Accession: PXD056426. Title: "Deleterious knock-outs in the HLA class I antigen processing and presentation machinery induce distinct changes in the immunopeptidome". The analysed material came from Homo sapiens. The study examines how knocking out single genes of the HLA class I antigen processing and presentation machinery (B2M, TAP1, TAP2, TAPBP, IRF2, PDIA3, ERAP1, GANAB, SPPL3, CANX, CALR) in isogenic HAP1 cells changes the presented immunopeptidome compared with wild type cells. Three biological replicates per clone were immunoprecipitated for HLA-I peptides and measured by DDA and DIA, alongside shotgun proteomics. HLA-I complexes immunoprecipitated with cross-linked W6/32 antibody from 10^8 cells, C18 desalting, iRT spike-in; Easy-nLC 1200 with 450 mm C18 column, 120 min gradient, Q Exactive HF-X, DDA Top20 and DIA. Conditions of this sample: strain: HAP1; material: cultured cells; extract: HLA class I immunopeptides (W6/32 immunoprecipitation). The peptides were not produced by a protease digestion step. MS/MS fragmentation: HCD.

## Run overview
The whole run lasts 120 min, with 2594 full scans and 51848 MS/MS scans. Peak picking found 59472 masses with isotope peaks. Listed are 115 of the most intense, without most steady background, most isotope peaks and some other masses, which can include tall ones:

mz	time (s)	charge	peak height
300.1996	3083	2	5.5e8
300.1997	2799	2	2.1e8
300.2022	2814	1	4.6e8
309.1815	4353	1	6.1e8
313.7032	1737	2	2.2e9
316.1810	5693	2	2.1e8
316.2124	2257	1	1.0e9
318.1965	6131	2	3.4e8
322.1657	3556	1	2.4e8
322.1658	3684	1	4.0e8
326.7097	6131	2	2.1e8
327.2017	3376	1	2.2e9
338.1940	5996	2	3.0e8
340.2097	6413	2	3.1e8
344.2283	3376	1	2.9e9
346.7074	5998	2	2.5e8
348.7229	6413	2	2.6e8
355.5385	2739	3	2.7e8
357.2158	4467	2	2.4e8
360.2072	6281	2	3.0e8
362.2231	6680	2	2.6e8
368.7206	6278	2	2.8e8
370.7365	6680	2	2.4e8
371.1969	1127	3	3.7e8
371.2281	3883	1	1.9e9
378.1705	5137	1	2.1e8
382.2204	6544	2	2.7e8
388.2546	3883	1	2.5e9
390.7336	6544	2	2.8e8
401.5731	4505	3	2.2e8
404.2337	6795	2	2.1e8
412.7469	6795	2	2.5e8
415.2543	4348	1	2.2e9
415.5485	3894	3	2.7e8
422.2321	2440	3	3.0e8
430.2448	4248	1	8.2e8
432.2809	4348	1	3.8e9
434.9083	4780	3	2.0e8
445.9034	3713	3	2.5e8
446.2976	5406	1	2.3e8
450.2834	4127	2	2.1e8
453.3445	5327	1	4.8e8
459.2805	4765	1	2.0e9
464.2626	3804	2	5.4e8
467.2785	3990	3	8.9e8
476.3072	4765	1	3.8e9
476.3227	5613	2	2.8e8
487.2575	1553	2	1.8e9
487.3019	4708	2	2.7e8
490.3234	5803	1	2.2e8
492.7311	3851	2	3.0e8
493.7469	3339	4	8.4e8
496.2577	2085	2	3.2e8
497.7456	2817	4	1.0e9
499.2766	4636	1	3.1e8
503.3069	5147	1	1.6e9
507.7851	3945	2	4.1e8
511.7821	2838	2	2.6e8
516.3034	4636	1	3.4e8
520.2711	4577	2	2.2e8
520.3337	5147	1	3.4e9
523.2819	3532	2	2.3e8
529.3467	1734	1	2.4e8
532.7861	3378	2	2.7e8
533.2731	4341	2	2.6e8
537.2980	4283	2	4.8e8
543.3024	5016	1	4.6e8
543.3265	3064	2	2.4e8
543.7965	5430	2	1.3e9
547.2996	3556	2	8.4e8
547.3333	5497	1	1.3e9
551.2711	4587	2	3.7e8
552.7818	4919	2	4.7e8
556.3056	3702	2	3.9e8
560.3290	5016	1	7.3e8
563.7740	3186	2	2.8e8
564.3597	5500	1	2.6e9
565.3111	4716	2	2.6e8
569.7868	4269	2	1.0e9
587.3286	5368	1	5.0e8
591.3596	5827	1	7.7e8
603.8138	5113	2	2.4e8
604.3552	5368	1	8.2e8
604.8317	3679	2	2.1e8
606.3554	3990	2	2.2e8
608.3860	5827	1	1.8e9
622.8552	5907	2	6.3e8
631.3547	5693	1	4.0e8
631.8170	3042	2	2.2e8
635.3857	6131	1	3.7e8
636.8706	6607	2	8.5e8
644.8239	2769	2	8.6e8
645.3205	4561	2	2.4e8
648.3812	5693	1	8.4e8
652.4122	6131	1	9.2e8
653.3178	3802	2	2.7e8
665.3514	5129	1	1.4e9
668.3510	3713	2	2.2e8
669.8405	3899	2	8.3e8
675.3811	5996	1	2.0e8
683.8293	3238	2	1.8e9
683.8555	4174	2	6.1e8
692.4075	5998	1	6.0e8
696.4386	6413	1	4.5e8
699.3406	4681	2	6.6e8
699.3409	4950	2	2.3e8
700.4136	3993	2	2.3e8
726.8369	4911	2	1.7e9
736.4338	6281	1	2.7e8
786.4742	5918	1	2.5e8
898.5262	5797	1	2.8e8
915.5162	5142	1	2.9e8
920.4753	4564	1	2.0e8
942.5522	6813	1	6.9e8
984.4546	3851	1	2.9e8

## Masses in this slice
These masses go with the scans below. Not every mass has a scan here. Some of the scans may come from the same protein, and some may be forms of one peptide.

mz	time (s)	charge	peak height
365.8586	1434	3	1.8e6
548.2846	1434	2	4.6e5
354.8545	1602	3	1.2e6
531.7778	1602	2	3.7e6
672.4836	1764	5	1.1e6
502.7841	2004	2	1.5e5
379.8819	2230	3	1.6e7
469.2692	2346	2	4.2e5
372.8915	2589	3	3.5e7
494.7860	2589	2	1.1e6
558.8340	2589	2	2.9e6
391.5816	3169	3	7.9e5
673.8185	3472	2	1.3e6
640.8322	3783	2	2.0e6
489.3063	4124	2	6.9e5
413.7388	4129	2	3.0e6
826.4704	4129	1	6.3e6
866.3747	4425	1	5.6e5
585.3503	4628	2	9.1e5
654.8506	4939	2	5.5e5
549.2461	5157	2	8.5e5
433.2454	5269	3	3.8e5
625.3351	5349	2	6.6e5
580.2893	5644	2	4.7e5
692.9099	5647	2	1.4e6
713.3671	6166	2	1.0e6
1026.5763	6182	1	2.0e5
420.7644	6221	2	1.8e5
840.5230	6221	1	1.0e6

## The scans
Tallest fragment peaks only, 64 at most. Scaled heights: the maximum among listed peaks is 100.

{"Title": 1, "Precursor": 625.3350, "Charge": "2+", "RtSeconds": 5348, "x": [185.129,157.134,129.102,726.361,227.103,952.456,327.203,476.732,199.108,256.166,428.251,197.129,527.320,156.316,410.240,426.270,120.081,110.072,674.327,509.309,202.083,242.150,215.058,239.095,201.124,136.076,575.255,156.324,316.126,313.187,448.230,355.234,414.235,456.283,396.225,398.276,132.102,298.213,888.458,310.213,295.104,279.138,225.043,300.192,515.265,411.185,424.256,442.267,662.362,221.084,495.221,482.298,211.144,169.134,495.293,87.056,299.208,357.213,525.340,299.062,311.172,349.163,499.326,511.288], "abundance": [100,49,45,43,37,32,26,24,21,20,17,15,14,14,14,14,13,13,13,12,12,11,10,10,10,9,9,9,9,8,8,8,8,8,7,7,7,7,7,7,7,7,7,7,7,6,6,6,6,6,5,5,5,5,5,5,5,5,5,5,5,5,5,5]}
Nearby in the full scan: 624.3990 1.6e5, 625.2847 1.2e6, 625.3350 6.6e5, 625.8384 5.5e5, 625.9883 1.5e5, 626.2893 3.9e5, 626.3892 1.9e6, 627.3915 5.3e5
ID: ALLPEPNHVM[Oxidation]L, good
Protein: 5'-AMP-activated protein kinase subunit beta-2 (PRKAB2, O43741) (or a close relative)
Peak assignments:
imm(N) 87.06
imm(H) 110.07
y1 132.10
a2 157.13
b2 185.13
y2 279.14
b3 298.21
int. PNH 349.16
int. PNHV 448.23
y8(2+) 476.73
y4 515.27
int. PEPNH 575.26
y6-CH4SO 662.36
int. PEPNHV 674.33
y6 726.36
y8-CH4SO 888.46
y8 952.46

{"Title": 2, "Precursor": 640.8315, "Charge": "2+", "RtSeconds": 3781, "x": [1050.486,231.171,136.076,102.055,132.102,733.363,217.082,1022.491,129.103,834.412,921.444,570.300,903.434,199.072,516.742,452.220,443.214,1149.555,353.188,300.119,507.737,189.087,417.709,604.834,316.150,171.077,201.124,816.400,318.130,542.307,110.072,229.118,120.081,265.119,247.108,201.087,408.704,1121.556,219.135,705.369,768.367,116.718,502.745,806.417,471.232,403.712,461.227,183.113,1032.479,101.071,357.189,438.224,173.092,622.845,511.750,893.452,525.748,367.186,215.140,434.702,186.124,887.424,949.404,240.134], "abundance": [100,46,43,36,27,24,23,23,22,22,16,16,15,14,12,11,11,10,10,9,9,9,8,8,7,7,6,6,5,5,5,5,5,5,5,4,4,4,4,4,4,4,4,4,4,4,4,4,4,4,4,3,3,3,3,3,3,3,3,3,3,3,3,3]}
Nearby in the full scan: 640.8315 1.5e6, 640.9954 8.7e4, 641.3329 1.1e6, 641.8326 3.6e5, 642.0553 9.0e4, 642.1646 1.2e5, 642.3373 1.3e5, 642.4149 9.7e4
ID: AERNVYTSEVL, firm
Protein: Symplekin (SYMPK, Q92797)
Peak assignments:
imm(E) 102.06
y1 132.10
imm(Y) 136.08
int. TS-H2O 171.08
a2 173.09
int. TS 189.09
int. SE-H2O 199.07
b2 201.09
int. EV-CO 201.12
int. SE 217.08
int. EV 229.12
y2 231.17
int. YT-H2O 247.11
int. YT 265.12
int. TSE-H2O 300.12
int. SEV 316.15
int. TSE 318.13
b3 357.19
b6(2+) 367.19
b7-H2O(2+) 408.70
b7(2+) 417.71
b8-H2O(2+) 452.22
b8(2+) 461.23
b4 471.23
b9-H2O(2+) 516.74
b9(2+) 525.75
a5 542.31
b5 570.30
a6 705.37
b6 733.36
a7 806.42
b7-H2O 816.40
b7 834.41
a8 893.45
b8-H2O 903.43
b8 921.44
a9 1022.49
b9-H2O 1032.48
b9 1050.49
a10 1121.56
b10 1149.56

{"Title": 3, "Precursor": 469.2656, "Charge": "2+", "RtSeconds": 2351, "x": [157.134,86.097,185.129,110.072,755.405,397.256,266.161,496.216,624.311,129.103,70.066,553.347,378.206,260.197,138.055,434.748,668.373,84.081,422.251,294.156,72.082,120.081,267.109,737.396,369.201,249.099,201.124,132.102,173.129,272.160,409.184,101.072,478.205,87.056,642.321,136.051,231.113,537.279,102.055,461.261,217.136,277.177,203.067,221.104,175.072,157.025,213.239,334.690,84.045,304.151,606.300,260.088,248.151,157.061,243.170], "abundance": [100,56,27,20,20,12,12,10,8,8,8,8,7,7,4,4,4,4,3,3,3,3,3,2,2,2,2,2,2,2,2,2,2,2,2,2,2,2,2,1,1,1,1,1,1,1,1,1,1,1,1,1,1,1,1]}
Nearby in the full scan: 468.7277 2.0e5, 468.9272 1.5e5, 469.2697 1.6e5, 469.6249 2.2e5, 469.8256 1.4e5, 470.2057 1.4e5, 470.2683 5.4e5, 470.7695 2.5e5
ID: no confident match

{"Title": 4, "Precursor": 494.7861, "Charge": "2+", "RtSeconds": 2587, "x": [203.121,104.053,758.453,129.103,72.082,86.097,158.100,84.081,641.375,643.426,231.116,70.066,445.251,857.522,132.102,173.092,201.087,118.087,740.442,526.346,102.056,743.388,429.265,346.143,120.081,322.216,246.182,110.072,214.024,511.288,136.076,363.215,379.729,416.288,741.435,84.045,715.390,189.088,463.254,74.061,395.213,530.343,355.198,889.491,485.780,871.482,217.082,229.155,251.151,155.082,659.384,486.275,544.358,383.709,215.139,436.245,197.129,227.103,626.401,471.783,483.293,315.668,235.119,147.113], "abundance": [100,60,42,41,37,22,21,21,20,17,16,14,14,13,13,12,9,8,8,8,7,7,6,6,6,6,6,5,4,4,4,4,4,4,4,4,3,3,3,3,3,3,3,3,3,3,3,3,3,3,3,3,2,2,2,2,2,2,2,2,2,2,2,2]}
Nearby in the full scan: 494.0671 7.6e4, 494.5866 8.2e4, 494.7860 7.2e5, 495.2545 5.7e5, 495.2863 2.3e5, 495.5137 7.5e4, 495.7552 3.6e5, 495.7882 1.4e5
ID: MVDLRGAKV, firm
Protein: Dachshund homolog 1 (DACH1, Q9UI36)
Peak assignments:
imm(V) 72.08
imm(K-NH3) 84.08
imm(L/I) 86.10
imm(M) 104.05
y1 118.09
a2 203.12
y2-NH3 229.16
b2 231.12
y2 246.18
y6(2+) 322.22
b3 346.14
y7(2+) 379.73
y8(2+) 429.27
b8(2+) 436.25
p-H2O(2+) 485.78
p-NH3(2+) 486.28
y5 530.34
y6-NH3 626.40
y6 643.43
a7 715.39
y7-H2O 740.44
b7 743.39
y7 758.45
y8 857.52
b8 871.48

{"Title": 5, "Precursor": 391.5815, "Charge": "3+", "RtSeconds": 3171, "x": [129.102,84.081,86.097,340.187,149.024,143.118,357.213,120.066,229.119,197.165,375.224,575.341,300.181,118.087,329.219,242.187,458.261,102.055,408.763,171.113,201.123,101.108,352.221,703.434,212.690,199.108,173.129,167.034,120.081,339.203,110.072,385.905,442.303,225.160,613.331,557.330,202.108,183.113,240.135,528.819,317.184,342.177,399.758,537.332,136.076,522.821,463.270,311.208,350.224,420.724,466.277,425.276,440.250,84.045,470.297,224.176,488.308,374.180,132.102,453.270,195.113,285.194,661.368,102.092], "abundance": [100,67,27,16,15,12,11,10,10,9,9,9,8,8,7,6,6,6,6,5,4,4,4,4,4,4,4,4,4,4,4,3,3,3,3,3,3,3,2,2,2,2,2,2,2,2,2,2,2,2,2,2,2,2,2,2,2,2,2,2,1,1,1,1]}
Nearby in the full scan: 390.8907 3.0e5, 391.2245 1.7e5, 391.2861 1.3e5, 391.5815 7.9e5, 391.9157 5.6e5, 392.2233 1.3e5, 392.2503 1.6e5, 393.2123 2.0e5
ID: KIDIKSIKEV, firm
Protein: Inactive phospholipase C-like protein 2 (PLCL2, Q9UPR0)
Peak assignments:
imm(E-H2O) 84.05
imm(K-NH3) 84.08
imm(L/I) 86.10
a1 101.11
imm(E) 102.06
y1 118.09
b2-H2O 224.18
b2-NH3 225.16
y2-H2O 229.12
b2 242.19
a3 329.22
b3-H2O 339.20
b3-NH3 340.19
y6(2+) 352.22
b3 357.21
y3 375.22
p-NH3(3+) 385.91
b7(2+) 399.76
y7(2+) 408.76
a4 442.30
b4-NH3 453.27
int. SIKE 458.26
y8(2+) 466.28
b4 470.30
y4 488.31
y9(2+) 522.82
y5-H2O 557.33
y5 575.34
y6 703.43

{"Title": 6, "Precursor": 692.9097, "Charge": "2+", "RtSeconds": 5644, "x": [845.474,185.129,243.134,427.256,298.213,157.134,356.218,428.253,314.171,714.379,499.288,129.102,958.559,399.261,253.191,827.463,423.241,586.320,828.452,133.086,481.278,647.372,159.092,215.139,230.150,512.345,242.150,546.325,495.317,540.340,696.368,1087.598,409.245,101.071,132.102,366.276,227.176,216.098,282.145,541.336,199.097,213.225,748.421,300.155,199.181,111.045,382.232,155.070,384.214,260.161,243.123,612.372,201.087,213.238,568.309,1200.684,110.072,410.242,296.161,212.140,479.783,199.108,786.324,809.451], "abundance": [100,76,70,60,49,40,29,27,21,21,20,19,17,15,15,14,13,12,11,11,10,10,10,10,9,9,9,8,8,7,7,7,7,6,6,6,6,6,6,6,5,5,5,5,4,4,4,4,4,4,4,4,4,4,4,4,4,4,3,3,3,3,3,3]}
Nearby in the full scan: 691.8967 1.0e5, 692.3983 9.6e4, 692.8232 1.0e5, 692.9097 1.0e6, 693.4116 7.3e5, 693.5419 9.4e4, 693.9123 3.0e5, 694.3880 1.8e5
ID: ALLELPTTKASQL, firm
Protein: Leucine-rich repeat and calponin homology domain-containing protein 2 (LRCH2, Q5VUJ6)
Peak assignments:
imm(Q) 101.07
y1 132.10
a2 157.13
b2 185.13
int. PT 199.11
int. LL-CO 199.18
int. TK-H2O 212.14
int. SQ 216.10
int. LL 227.18
int. TK 230.15
y2-H2O 242.15
y2-NH3 243.13
y2 260.16
int. PTT-H2O 282.15
b3 298.21
int. PTT 300.16
int. LLE 356.22
a4 399.26
b4-H2O 409.25
y8(2+) 423.24
b4 427.26
int. PTTK 428.25
y9(2+) 479.78
int. PTTKA 499.29
a5 512.35
b5 540.34
y5 546.33
int. PTTKAS 586.32
y6 647.37
y7 748.42
y8-H2O 827.46
y8-NH3 828.45
y8 845.47
y9 958.56
y10 1087.60
y11 1200.68

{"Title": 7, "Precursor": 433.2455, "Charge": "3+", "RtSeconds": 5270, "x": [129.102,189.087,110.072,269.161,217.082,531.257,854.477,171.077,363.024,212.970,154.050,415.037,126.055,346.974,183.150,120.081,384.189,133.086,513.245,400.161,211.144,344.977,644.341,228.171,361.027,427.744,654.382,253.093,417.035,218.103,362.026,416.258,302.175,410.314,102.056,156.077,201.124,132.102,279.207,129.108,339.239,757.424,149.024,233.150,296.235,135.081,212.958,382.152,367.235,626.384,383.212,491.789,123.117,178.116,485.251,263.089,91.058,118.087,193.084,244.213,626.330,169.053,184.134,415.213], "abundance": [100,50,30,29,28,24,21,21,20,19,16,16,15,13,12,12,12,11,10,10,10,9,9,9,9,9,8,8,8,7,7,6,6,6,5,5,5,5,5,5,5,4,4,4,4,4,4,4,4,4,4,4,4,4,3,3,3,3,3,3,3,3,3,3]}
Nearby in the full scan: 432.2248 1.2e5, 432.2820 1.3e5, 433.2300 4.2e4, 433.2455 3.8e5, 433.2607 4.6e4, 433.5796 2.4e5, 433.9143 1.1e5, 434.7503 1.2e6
ID: SEVKPLLFDHL, firm
Protein: Centromere protein I (CENPI, Q92674)
Peak assignments:
imm(E) 102.06
imm(H) 110.07
imm(F) 120.08
y1 132.10
a2 189.09
b2 217.08
y2 269.16
int. KPL 339.24
y3 384.19
int. FDH 400.16
y7(2+) 427.74
y8(2+) 491.79
y4-H2O 513.25
y4 531.26
y5-H2O 626.33
a6 626.38
y5 644.34
b6 654.38
y6 757.42
y7 854.48

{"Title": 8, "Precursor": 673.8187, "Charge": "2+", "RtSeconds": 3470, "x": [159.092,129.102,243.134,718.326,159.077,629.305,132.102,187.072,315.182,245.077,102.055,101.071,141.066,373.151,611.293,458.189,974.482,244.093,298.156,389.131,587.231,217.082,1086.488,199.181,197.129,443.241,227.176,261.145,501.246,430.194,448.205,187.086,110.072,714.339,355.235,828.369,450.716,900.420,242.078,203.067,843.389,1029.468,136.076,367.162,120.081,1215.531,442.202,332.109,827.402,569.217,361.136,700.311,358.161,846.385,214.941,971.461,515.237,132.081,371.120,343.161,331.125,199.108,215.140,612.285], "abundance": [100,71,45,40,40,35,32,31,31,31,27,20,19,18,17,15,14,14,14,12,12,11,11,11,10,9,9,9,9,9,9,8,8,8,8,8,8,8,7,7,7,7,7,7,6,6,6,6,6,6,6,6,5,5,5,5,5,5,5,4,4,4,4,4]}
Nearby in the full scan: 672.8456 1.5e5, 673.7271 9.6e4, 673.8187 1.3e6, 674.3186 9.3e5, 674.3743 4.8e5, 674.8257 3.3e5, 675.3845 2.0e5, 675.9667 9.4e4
ID: GEWKQPTGSDEL, firm
Protein: Trinucleotide repeat-containing gene 6B protein (TNRC6B, Q9UPQ9)
Peak assignments:
imm(Q) 101.07
imm(E) 102.06
y1 132.10
a2 159.08
imm(W) 159.09
b2 187.07
int. PT 199.11
int. SD 203.07
int. DE-CO 217.08
y2-H2O 243.13
int. DE 245.08
y2 261.15
int. WK 315.18
int. SDE 332.11
int. PTGS 343.16
y3-H2O 358.16
int. TGSD 361.14
b3 373.15
int. GSDE 389.13
int. WKQ 443.24
int. PTGSD 458.19
b4 501.25
int. PTGSDE 587.23
b5-H2O 611.29
b5 629.31
y7-H2O 700.31
y7 718.33
b7 827.40
y8-H2O 828.37
y8 846.39
b9 971.46
y9 974.48
b10 1086.49
b11 1215.53

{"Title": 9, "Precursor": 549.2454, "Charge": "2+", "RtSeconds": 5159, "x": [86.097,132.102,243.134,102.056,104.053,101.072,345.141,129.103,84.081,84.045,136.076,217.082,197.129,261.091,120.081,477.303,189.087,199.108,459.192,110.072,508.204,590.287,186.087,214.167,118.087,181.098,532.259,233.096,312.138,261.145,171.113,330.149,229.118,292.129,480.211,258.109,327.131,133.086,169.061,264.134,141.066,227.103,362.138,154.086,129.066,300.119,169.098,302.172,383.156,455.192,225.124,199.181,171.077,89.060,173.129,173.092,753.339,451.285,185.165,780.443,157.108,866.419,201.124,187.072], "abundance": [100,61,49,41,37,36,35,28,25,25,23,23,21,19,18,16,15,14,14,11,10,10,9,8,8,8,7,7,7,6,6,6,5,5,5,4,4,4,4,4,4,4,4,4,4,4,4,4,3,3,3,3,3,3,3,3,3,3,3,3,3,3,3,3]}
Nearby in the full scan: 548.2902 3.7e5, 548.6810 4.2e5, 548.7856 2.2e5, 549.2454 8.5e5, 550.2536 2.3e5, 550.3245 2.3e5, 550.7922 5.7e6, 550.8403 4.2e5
ID: SEQYPTMEL, firm
Protein: Inactive phospholipase C-like protein 2 (PLCL2, Q9UPR0)
Peak assignments:
imm(E-H2O) 84.05
imm(L/I) 86.10
imm(Q) 101.07
imm(E) 102.06
imm(M) 104.05
y1 132.10
imm(Y) 136.08
int. PT-CO 171.11
int. PT-H2O 181.10
a2 189.09
int. PT 199.11
b2 217.08
int. TM 233.10
y2-H2O 243.13
int. EQ 258.11
int. ME 261.09
y2 261.15
int. QY-CO 264.13
int. QY 292.13
int. PTM-H2O 312.14
b3-H2O 327.13
int. PTM 330.15
b3 345.14
int. TME 362.14
int. PTME 459.19
a4 480.21
b4 508.20
y5 590.29

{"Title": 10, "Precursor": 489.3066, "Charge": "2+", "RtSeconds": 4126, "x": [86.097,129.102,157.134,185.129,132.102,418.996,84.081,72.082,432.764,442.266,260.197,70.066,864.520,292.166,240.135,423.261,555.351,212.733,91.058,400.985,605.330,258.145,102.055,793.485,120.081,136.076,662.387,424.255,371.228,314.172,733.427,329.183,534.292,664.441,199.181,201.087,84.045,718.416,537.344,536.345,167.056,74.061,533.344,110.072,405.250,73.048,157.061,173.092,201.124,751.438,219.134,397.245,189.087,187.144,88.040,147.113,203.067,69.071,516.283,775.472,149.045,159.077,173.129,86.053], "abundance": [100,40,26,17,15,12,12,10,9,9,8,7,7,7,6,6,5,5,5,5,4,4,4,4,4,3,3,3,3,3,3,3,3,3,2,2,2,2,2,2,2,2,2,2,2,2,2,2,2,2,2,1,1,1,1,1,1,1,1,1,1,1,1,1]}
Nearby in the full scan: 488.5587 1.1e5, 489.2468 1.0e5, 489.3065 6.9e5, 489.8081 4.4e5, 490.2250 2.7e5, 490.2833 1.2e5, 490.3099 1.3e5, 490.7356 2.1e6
ID: LAEKIYKI, firm
Protein: CREB-binding protein (CREBBP, Q92793) (or a close relative)
Peak assignments:
imm(E-H2O) 84.05
imm(K-NH3) 84.08
imm(L/I) 86.10
imm(E) 102.06
y1 132.10
imm(Y) 136.08
a2 157.13
int. AE-CO 173.09
b2 185.13
int. AE 201.09
int. EK-H2O 240.14
int. EK 258.15
y2 260.20
int. YK 292.17
b3 314.17
int. AEK 329.18
int. EKI 371.23
y6(2+) 397.25
y3-H2O 405.25
y3 423.26
b4-H2O 424.26
y7(2+) 432.76
b4 442.27
int. KIYK 533.34
int. EKIY 534.29
y4 536.35
b5-H2O 537.34
b5 555.35
y5 664.44
b6 718.42
y6-H2O 775.47
y6 793.49
y7 864.52

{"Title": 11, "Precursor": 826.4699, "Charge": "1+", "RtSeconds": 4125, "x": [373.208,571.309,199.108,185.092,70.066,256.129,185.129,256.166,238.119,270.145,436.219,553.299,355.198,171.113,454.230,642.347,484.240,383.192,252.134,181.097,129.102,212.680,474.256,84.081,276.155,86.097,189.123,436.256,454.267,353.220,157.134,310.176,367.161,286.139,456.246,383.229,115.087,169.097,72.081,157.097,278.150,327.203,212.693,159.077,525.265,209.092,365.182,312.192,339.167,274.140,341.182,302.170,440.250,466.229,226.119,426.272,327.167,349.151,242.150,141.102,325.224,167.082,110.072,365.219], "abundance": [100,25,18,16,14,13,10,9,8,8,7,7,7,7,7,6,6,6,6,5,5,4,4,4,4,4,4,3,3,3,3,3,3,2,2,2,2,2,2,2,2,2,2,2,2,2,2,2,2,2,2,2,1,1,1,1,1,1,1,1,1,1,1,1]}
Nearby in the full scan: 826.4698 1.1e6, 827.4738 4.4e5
ID: ALAPTPSAV, firm
Protein: Inactive phospholipase C-like protein 2 (PLCL2, Q9UPR0)
Peak assignments:
imm(P) 70.07
imm(V) 72.08
imm(L/I) 86.10
int. AP-CO 141.10
int. PS-CO 157.10
a2 157.13
int. SA 159.08
int. PS-H2O 167.08
int. AP 169.10
y2-H2O 171.11
int. PT-H2O 181.10
int. PS 185.09
b2 185.13
y2 189.12
int. PT 199.11
int. PSA-H2O 238.12
int. APT-H2O 252.13
int. PSA 256.13
b3 256.17
int. APT 270.15
y3 276.16
int. TPS 286.14
a4 325.22
b4 353.22
y4-H2O 355.20
y4 373.21
int. PTPS 383.19
int. LAPT 383.23
a5 426.27
b5-H2O 436.26
int. PTPSA 454.23
b5 454.27
y5-H2O 456.25
y5 474.26
y6-H2O 553.30
y6 571.31
y7 642.35

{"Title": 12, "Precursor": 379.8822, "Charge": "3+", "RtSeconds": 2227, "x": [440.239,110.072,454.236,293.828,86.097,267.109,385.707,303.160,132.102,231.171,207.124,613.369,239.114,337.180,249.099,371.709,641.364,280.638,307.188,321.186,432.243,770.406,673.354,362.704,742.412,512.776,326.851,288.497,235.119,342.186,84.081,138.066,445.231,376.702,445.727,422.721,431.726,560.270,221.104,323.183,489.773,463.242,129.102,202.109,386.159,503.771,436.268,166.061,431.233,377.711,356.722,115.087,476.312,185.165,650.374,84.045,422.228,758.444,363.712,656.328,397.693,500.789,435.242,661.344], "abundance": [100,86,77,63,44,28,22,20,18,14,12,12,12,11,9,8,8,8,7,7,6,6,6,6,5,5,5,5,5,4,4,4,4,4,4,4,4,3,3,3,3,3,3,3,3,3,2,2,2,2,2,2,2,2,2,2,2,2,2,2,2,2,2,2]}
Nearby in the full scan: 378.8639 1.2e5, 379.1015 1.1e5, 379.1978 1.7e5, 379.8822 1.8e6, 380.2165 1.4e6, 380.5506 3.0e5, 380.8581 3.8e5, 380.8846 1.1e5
ID: HEHRLPHVL, firm
Protein: Cleavage and polyadenylation specificity factor subunit 5 (NUDT21, O43809)
Peak assignments:
imm(E-H2O) 84.05
imm(L/I) 86.10
imm(H) 110.07
y1 132.10
int. PH-CO 207.12
y2 231.17
int. PH 235.12
a2 239.11
b2-H2O 249.10
b2 267.11
b4(2+) 280.64
b5(2+) 337.18
b6-H2O(2+) 376.70
b6(2+) 385.71
b3-H2O 386.16
y7(2+) 436.27
b7-H2O(2+) 445.23
b7-NH3(2+) 445.73
b7(2+) 454.24
y8(2+) 500.79
b8(2+) 503.77
b4 560.27
b5-NH3 656.33
b5 673.35
a6 742.41
b6 770.41

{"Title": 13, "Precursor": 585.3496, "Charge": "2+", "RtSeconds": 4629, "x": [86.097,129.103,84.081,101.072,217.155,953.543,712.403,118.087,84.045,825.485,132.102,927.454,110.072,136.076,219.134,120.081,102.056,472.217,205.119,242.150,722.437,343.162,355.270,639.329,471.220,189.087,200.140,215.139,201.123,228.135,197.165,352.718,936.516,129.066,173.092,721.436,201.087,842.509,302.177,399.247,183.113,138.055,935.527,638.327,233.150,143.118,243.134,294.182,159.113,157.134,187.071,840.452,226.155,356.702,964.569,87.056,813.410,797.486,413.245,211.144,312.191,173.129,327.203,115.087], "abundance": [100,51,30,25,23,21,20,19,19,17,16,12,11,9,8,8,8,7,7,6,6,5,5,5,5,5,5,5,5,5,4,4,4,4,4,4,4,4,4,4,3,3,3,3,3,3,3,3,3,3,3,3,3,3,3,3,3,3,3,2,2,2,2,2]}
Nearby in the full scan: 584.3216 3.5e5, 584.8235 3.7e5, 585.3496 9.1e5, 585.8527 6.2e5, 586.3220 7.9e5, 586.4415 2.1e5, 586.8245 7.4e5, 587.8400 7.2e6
ID: KILQDGGLQVV, firm
Protein: D-3-phosphoglycerate dehydrogenase (PHGDH, O43175)
Peak assignments:
imm(Q-NH3) 84.05
imm(K-NH3) 84.08
imm(L/I) 86.10
imm(Q) 101.07
y1 118.09
y2 217.16
int. GGL 228.14
y3-H2O 327.20
int. DGGL 343.16
b3 355.27
b7(2+) 356.70
b8(2+) 413.25
b7 712.40
a8 797.49
b8 825.49
b9-H2O 935.53
b9-NH3 936.52
b9 953.54

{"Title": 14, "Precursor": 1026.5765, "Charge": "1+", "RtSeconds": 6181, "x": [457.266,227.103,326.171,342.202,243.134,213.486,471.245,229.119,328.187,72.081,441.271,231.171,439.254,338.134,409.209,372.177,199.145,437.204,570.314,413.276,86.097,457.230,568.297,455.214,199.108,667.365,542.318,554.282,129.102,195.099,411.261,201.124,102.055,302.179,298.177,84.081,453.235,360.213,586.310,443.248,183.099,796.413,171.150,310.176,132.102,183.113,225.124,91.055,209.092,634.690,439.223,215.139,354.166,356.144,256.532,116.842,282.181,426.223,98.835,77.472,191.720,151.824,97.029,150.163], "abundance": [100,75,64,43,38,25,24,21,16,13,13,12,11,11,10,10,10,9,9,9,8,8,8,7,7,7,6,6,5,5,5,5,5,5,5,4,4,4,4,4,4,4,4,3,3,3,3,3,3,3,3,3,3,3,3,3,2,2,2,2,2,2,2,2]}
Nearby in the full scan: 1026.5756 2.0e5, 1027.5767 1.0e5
ID: LEVVEPEVL, firm
Protein: NBPF family member NBPF8 (NBPF8, Q3BBV2) (or a close relative)
Peak assignments:
imm(V) 72.08
imm(L/I) 86.10
imm(E) 102.06
y1 132.10
a2 215.14
y2 231.17
b2 243.13
int. EVV-H2O 310.18
int. VEP 326.17
int. EVV 328.19
int. EPE-H2O 338.13
b3 342.20
int. EPE 356.14
y3 360.21
a4 413.28
y4-H2O 439.25
b4 441.27
int. VEPE 455.21
int. EVVE 457.23
y4 457.27
a5 542.32
y5-H2O 568.30
b5 570.31
y5 586.31
b6 667.37
b7 796.41

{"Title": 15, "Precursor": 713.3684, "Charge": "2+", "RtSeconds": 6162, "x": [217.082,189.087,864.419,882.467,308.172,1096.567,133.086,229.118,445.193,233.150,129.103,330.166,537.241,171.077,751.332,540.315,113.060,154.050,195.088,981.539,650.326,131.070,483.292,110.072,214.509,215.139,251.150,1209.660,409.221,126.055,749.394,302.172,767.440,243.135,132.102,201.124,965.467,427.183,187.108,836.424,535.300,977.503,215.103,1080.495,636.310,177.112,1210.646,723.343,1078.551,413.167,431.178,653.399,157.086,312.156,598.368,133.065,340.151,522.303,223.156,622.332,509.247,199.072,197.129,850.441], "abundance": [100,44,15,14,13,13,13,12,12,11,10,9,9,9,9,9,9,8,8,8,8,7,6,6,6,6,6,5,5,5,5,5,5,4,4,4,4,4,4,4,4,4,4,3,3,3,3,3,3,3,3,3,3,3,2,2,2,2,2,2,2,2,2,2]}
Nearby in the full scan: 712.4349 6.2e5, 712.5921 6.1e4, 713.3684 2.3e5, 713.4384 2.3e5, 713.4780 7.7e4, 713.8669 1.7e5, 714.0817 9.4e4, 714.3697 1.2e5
ID: SEIDVDNLGHITL, firm
Protein: Inactive phospholipase C-like protein 2 (PLCL2, Q9UPR0)
Peak assignments:
imm(H) 110.07
y1 132.10
int. DV-CO 187.11
a2 189.09
int. GH 195.09
b2-H2O 199.07
int. ID-CO 201.12
int. DV 215.10
y2-H2O 215.14
b2 217.08
int. HI-CO 223.16
int. ID 229.12
y2 233.15
int. EI 243.14
int. HI 251.15
a3 302.17
int. LGH 308.17
b3-H2O 312.16
b3 330.17
int. GHIT 409.22
b4-H2O 427.18
b4 445.19
y4 483.29
y5-H2O 522.30
y5 540.32
y6 653.40
y7 767.44
y8 882.47
y9 981.54
y10-H2O 1078.55
b10 1080.50
y10 1096.57
y11 1209.66

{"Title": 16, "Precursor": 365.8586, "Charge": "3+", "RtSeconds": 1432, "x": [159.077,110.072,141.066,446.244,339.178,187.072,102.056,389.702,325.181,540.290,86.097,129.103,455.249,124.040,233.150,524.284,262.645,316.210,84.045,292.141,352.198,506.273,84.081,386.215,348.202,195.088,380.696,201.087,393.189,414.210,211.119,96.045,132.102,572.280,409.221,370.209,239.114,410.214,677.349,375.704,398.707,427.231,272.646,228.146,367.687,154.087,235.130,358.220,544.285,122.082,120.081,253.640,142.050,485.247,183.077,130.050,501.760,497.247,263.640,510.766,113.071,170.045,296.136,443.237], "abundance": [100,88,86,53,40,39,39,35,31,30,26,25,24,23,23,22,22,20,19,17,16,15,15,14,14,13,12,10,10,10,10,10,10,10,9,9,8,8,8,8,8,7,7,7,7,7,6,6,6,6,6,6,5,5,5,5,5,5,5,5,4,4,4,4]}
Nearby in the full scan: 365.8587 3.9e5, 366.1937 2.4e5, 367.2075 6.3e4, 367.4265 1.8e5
ID: GEARASPGHTL, firm
Protein: Glycogenin-2 (GYG2, O15488)
Peak assignments:
imm(E-H2O) 84.05
imm(L/I) 86.10
imm(E) 102.06
imm(H) 110.07
y1 132.10
a2 159.08
int. EA-H2O 183.08
b2 187.07
int. GH 195.09
int. EA 201.09
int. HT-CO 211.12
int. AR 228.15
y2 233.15
int. HT 239.11
y5-H2O(2+) 253.64
y5(2+) 262.65
int. PGH 292.14
int. GHT 296.14
y3-H2O 352.20
y3 370.21
a4 386.22
int. PGHT 393.19
y4-H2O 409.22
b4 414.21
y4 427.23
y9-H2O(2+) 446.24
y9(2+) 455.25
b5 485.25
y5-H2O 506.27
y10-H2O(2+) 510.77
y5 524.28
a6 544.29
b6 572.28

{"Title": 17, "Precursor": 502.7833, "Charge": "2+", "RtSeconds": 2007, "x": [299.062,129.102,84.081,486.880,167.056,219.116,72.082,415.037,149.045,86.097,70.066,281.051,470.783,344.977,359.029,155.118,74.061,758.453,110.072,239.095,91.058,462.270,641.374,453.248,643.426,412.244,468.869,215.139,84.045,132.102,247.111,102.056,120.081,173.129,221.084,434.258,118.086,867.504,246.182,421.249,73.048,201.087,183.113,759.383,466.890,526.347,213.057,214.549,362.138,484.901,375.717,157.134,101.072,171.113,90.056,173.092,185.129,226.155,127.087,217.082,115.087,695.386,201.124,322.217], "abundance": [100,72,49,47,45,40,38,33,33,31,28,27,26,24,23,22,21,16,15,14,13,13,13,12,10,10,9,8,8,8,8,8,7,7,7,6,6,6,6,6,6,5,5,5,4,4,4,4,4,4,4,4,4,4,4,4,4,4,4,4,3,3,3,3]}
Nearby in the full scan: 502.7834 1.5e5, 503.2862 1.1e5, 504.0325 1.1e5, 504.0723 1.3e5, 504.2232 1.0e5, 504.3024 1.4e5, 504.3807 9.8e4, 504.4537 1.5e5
Compared with scan 4, the neutral mass is about 15.99 Da heavier. Recurring here: that scan's y1, y2, y6, y6(2+) and y7. Moved by the same mass: scan 4's b2 to 247.11, b3 to 362.14, b7 to 759.38.
ID: M[Oxidation]VDLRGAKV, good
Protein: Dachshund homolog 1 (DACH1, Q9UI36)
Peak assignments:
imm(V) 72.08
imm(K-NH3) 84.08
imm(L/I) 86.10
y1 118.09
b2-CH4SO 183.11
a2 219.12
y2 246.18
b2 247.11
y6(2+) 322.22
b3 362.14
p-CH4SO(2+) 470.78
y6 643.43
b7-CH4SO 695.39
y7 758.45
b7 759.38

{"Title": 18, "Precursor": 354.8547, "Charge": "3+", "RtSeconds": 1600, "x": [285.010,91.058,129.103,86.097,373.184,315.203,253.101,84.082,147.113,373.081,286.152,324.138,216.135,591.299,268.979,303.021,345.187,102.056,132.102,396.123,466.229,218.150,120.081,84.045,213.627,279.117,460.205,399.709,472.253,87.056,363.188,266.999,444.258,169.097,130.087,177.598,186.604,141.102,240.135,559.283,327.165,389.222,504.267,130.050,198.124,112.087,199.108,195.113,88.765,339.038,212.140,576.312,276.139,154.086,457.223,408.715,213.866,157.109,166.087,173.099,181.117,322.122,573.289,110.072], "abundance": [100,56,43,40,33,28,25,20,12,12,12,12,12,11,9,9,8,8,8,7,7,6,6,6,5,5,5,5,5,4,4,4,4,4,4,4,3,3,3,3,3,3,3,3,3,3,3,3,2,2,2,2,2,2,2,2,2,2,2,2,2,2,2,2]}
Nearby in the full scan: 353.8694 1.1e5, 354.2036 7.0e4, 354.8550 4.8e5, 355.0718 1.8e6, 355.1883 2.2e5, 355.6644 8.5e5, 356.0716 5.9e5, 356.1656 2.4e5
ID: RESVSKEDL, firm
Protein: Pantothenate kinase 3 (PANK3, Q9H999)
Peak assignments:
imm(E-H2O) 84.05
imm(K-NH3) 84.08
imm(L/I) 86.10
imm(E) 102.06
imm(R-NH3) 112.09
y1 132.10
b2 286.15
int. VSK 315.20
a3 345.19
b3 373.18
b7-H2O(2+) 399.71
b7(2+) 408.72
a4 444.26
b8-H2O(2+) 457.22
int. SKED 460.21
b8(2+) 466.23
b4 472.25
y4 504.27
b5 559.28
y5-H2O 573.29
y5 591.30

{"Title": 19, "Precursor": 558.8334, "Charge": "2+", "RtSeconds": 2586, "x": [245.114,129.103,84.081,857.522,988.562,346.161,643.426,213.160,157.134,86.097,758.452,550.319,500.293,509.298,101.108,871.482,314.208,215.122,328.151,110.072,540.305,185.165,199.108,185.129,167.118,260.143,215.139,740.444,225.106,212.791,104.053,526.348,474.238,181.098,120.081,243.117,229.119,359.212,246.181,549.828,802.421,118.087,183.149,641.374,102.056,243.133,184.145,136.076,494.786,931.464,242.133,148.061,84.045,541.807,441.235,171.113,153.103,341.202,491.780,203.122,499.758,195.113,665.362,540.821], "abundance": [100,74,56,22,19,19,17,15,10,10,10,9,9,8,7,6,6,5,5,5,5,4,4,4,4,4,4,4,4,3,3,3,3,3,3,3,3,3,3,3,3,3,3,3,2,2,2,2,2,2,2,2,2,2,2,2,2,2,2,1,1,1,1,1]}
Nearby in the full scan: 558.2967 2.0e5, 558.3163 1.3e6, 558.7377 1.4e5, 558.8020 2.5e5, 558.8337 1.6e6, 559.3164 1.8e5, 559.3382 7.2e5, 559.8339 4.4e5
Relative to scan 4, the neutral mass is about 128.09 Da heavier. Recurring here: that scan's y1, y2, y6, y7 and y8. Shifted by that mass, divided by the ion's charge: that scan's b2 to 359.21 (b3 here), b3 to 474.24 (b4 here), b7 to 871.48 (b8 here), b8(2+) to 500.29 (b9(2+) here).
ID: KMVDLRGAKV, firm
Protein: Dachshund homolog 1 (DACH1, Q9UI36)
Peak assignments:
imm(K-NH3) 84.08
imm(L/I) 86.10
a1 101.11
imm(M) 104.05
y1 118.09
b2-H2O 242.13
b2-NH3 243.12
y2 246.18
b2 260.14
b3-H2O 341.20
b3 359.21
b4 474.24
b9-NH3(2+) 491.78
y9(2+) 494.79
b9(2+) 500.29
p-H2O(2+) 549.83
p-NH3(2+) 550.32
y6 643.43
y7-H2O 740.44
y7 758.45
y8 857.52
b8 871.48
y9 988.56

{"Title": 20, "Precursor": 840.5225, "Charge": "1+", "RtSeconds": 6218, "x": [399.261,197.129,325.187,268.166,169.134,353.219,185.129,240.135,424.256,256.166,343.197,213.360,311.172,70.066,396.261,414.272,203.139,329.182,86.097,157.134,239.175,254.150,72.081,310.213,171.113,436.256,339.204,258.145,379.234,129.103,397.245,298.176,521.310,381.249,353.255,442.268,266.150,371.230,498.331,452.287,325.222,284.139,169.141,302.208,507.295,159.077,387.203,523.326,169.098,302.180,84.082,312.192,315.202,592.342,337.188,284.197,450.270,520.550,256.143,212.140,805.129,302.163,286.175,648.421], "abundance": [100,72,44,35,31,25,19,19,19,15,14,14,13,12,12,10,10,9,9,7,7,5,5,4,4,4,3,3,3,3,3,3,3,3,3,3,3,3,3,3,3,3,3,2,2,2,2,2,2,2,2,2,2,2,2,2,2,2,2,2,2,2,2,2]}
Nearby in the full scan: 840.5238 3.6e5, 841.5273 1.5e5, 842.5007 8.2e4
ID: ALASVPVAL, good; alternatively SVVGVPVAI, speculative
More than one peptide fits the precursor and some of the fragments.
Protein: FYVE, RhoGEF and PH domain-containing protein 1 (FGD1, P98174)
Peak assignments (top candidate):
imm(P) 70.07
imm(V) 72.08
imm(L/I) 86.10
a2 157.13
int. AS 159.08
int. VP-CO 169.13
int. VA 171.11
b2 185.13
int. VP 197.13
y2 203.14
int. ASV-H2O 240.14
b3 256.17
int. ASV 258.15
int. PVA 268.17
y3-H2O 284.20
y3 302.21
a4 315.20
b4-H2O 325.19
b4 343.20
int. LASV 371.23
y4-H2O 381.25
y4 399.26
a5 414.27
b5-H2O 424.26
b5 442.27
y5 498.33
b6-H2O 521.31

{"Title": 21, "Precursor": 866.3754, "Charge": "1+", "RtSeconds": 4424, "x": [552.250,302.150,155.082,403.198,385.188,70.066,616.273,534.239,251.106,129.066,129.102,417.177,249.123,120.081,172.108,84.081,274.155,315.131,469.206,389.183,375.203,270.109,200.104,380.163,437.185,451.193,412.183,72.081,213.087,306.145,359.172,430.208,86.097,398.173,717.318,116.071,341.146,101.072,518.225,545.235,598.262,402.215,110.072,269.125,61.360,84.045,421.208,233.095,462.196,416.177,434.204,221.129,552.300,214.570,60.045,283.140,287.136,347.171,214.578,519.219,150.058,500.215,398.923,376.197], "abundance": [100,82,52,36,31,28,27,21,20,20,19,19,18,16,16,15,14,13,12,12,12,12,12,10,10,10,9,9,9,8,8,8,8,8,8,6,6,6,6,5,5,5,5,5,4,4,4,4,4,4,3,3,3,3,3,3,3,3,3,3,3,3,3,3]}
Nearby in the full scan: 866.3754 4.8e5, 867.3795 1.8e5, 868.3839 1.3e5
ID: GAADPGFTM, firm
Protein: Leucine-rich repeat and calponin homology domain-containing protein 2 (LRCH2, Q5VUJ6)
Peak assignments:
imm(P) 70.07
a2 101.07
imm(F) 120.08
b2 129.07
y1 150.06
int. PG 155.08
a3 172.11
b3 200.10
int. DP 213.09
int. FT-CO 221.13
y2-H2O 233.10
int. FT 249.12
y2 251.11
int. DPG 270.11
a4 287.14
int. PGF 302.15
int. GFT 306.15
b4 315.13
int. ADPG 341.15
y3-H2O 380.16
y3 398.17
int. PGFT 403.20
b5 412.18
int. DPGF 417.18
y4-H2O 437.19
b6-H2O 451.19
b6 469.21
y5-H2O 534.24
y5 552.25
b7-H2O 598.26
b7 616.27
b8 717.32

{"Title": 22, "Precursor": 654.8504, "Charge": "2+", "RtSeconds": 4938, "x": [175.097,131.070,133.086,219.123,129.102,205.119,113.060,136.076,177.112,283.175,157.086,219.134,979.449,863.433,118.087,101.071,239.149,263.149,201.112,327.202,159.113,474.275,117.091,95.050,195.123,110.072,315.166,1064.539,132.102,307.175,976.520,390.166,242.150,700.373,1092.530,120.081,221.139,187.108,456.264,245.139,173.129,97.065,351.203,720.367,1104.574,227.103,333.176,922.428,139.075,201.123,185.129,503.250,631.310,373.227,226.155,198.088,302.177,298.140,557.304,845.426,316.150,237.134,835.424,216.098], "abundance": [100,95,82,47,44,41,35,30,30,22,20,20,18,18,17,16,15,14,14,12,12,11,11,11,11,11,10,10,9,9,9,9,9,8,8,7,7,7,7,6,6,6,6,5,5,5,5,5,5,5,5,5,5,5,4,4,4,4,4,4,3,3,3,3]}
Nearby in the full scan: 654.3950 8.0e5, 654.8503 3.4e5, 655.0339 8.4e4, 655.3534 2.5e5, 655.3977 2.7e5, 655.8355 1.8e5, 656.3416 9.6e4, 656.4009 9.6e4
ID: KMITPEYLQSV, firm
Protein: LisH domain-containing protein ARMC9 (ARMC9, Q7Z3E5)
Peak assignments:
imm(Q) 101.07
y1 118.09
imm(Y) 136.08
y2-H2O 187.11
y2 205.12
y3-H2O 315.17
y3-NH3 316.15
y3 333.18
b3 373.23
b4-H2O 456.26
b4 474.28
b6 700.37
y7 835.42
b7-H2O 845.43
b7 863.43
b8 976.52
b9 1104.57

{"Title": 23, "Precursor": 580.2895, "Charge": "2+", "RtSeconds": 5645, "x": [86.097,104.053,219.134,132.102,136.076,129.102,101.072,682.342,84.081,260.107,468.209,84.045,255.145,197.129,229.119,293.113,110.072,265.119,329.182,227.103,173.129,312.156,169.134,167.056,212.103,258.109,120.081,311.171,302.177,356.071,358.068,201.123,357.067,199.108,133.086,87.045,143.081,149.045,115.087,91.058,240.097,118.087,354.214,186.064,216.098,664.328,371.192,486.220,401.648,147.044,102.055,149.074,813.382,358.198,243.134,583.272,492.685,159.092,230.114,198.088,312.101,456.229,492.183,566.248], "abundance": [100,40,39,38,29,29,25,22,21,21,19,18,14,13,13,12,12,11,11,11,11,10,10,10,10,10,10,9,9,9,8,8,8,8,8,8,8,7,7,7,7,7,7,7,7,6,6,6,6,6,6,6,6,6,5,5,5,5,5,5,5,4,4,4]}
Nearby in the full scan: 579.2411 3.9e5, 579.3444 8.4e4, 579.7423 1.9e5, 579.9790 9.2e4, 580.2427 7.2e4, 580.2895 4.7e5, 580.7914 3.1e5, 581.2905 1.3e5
ID: QEIDPVMQSL, firm
Protein: CREB-binding protein (CREBBP, Q92793) (or a close relative)
Peak assignments:
imm(E-H2O) 84.05
imm(L/I) 86.10
a1 101.07
imm(E) 102.06
imm(M) 104.05
y1 132.10
int. PV-CO 169.13
int. PV 197.13
int. QS-H2O 198.09
y2-H2O 201.12
int. QS 216.10
y2 219.13
int. ID 229.12
a2 230.11
b2-H2O 240.10
int. EI 243.13
b2 258.11
int. MQ 260.11
int. DPV 312.16
y3-H2O 329.18
b3 371.19
int. PVMQ 456.23
b4-H2O 468.21
b4 486.22
b5-NH3 566.25
b5 583.27
b6-H2O 664.33
b6 682.34
b7 813.38

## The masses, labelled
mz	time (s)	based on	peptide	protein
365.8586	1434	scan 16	GEARASPGHTL	GYG2
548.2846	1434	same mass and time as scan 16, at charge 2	GEARASPGHTL	GYG2
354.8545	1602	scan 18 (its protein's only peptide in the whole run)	RESVSKEDL	PANK3 (rests on one peptide)
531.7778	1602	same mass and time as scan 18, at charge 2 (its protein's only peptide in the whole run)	RESVSKEDL	PANK3 (rests on one peptide)
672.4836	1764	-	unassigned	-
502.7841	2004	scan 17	M[Oxidation]VDLRGAKV	DACH1
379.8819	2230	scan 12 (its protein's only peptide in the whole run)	HEHRLPHVL	NUDT21 (rests on one peptide)
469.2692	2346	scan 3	unassigned	-
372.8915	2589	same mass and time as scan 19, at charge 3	KMVDLRGAKV	DACH1
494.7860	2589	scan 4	MVDLRGAKV	DACH1
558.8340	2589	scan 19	KMVDLRGAKV	DACH1
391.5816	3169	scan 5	KIDIKSIKEV	PLCL2
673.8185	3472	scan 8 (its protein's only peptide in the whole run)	GEWKQPTGSDEL	TNRC6B (rests on one peptide)
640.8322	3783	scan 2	AERNVYTSEVL	SYMPK
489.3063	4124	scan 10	LAEKIYKI	CREBBP (or a close relative)
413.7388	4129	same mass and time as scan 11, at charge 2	ALAPTPSAV	PLCL2
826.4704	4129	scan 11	ALAPTPSAV	PLCL2
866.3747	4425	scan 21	GAADPGFTM	LRCH2
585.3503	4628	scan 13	KILQDGGLQVV	PHGDH
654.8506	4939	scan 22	KMITPEYLQSV	ARMC9
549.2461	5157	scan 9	SEQYPTMEL	PLCL2
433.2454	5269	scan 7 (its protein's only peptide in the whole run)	SEVKPLLFDHL	CENPI (rests on one peptide)
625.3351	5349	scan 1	ALLPEPNHVM[Oxidation]L	PRKAB2 (or a close relative)
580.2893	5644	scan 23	QEIDPVMQSL	CREBBP (or a close relative)
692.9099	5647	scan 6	ALLELPTTKASQL	LRCH2
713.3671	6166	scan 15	SEIDVDNLGHITL	PLCL2
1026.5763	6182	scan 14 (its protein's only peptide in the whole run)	LEVVEPEVL	NBPF8 (or a close relative) (rests on one peptide)
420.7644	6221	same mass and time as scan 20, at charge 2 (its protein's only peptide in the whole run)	ALASVPVAL	FGD1 (rests on one peptide)
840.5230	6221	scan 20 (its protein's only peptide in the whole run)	ALASVPVAL	FGD1 (rests on one peptide)

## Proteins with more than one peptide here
- Scans 4, 17 and 19: 2 peptides of Dachshund homolog 1 (DACH1, Q9UI36). These scans cover residues 189-198 of its 758 residues.
- Scans 5, 9, 11 and 15: 4 peptides of Inactive phospholipase C-like protein 2 (PLCL2, Q9UPR0). These scans cover residues 80-88, 185-194, 277-289 and 981-989 of its 1127 residues.
- Scans 6 and 21: 2 peptides of Leucine-rich repeat and calponin homology domain-containing protein 2 (LRCH2, Q5VUJ6). These scans cover residues 627-635 and 750-762 of its 765 residues.
- Scans 10 and 23: 2 peptides of CREB-binding protein (CREBBP, Q92793). These scans cover residues 654-661 and 1187-1196 of its 2442 residues. Each could also come from a close relative.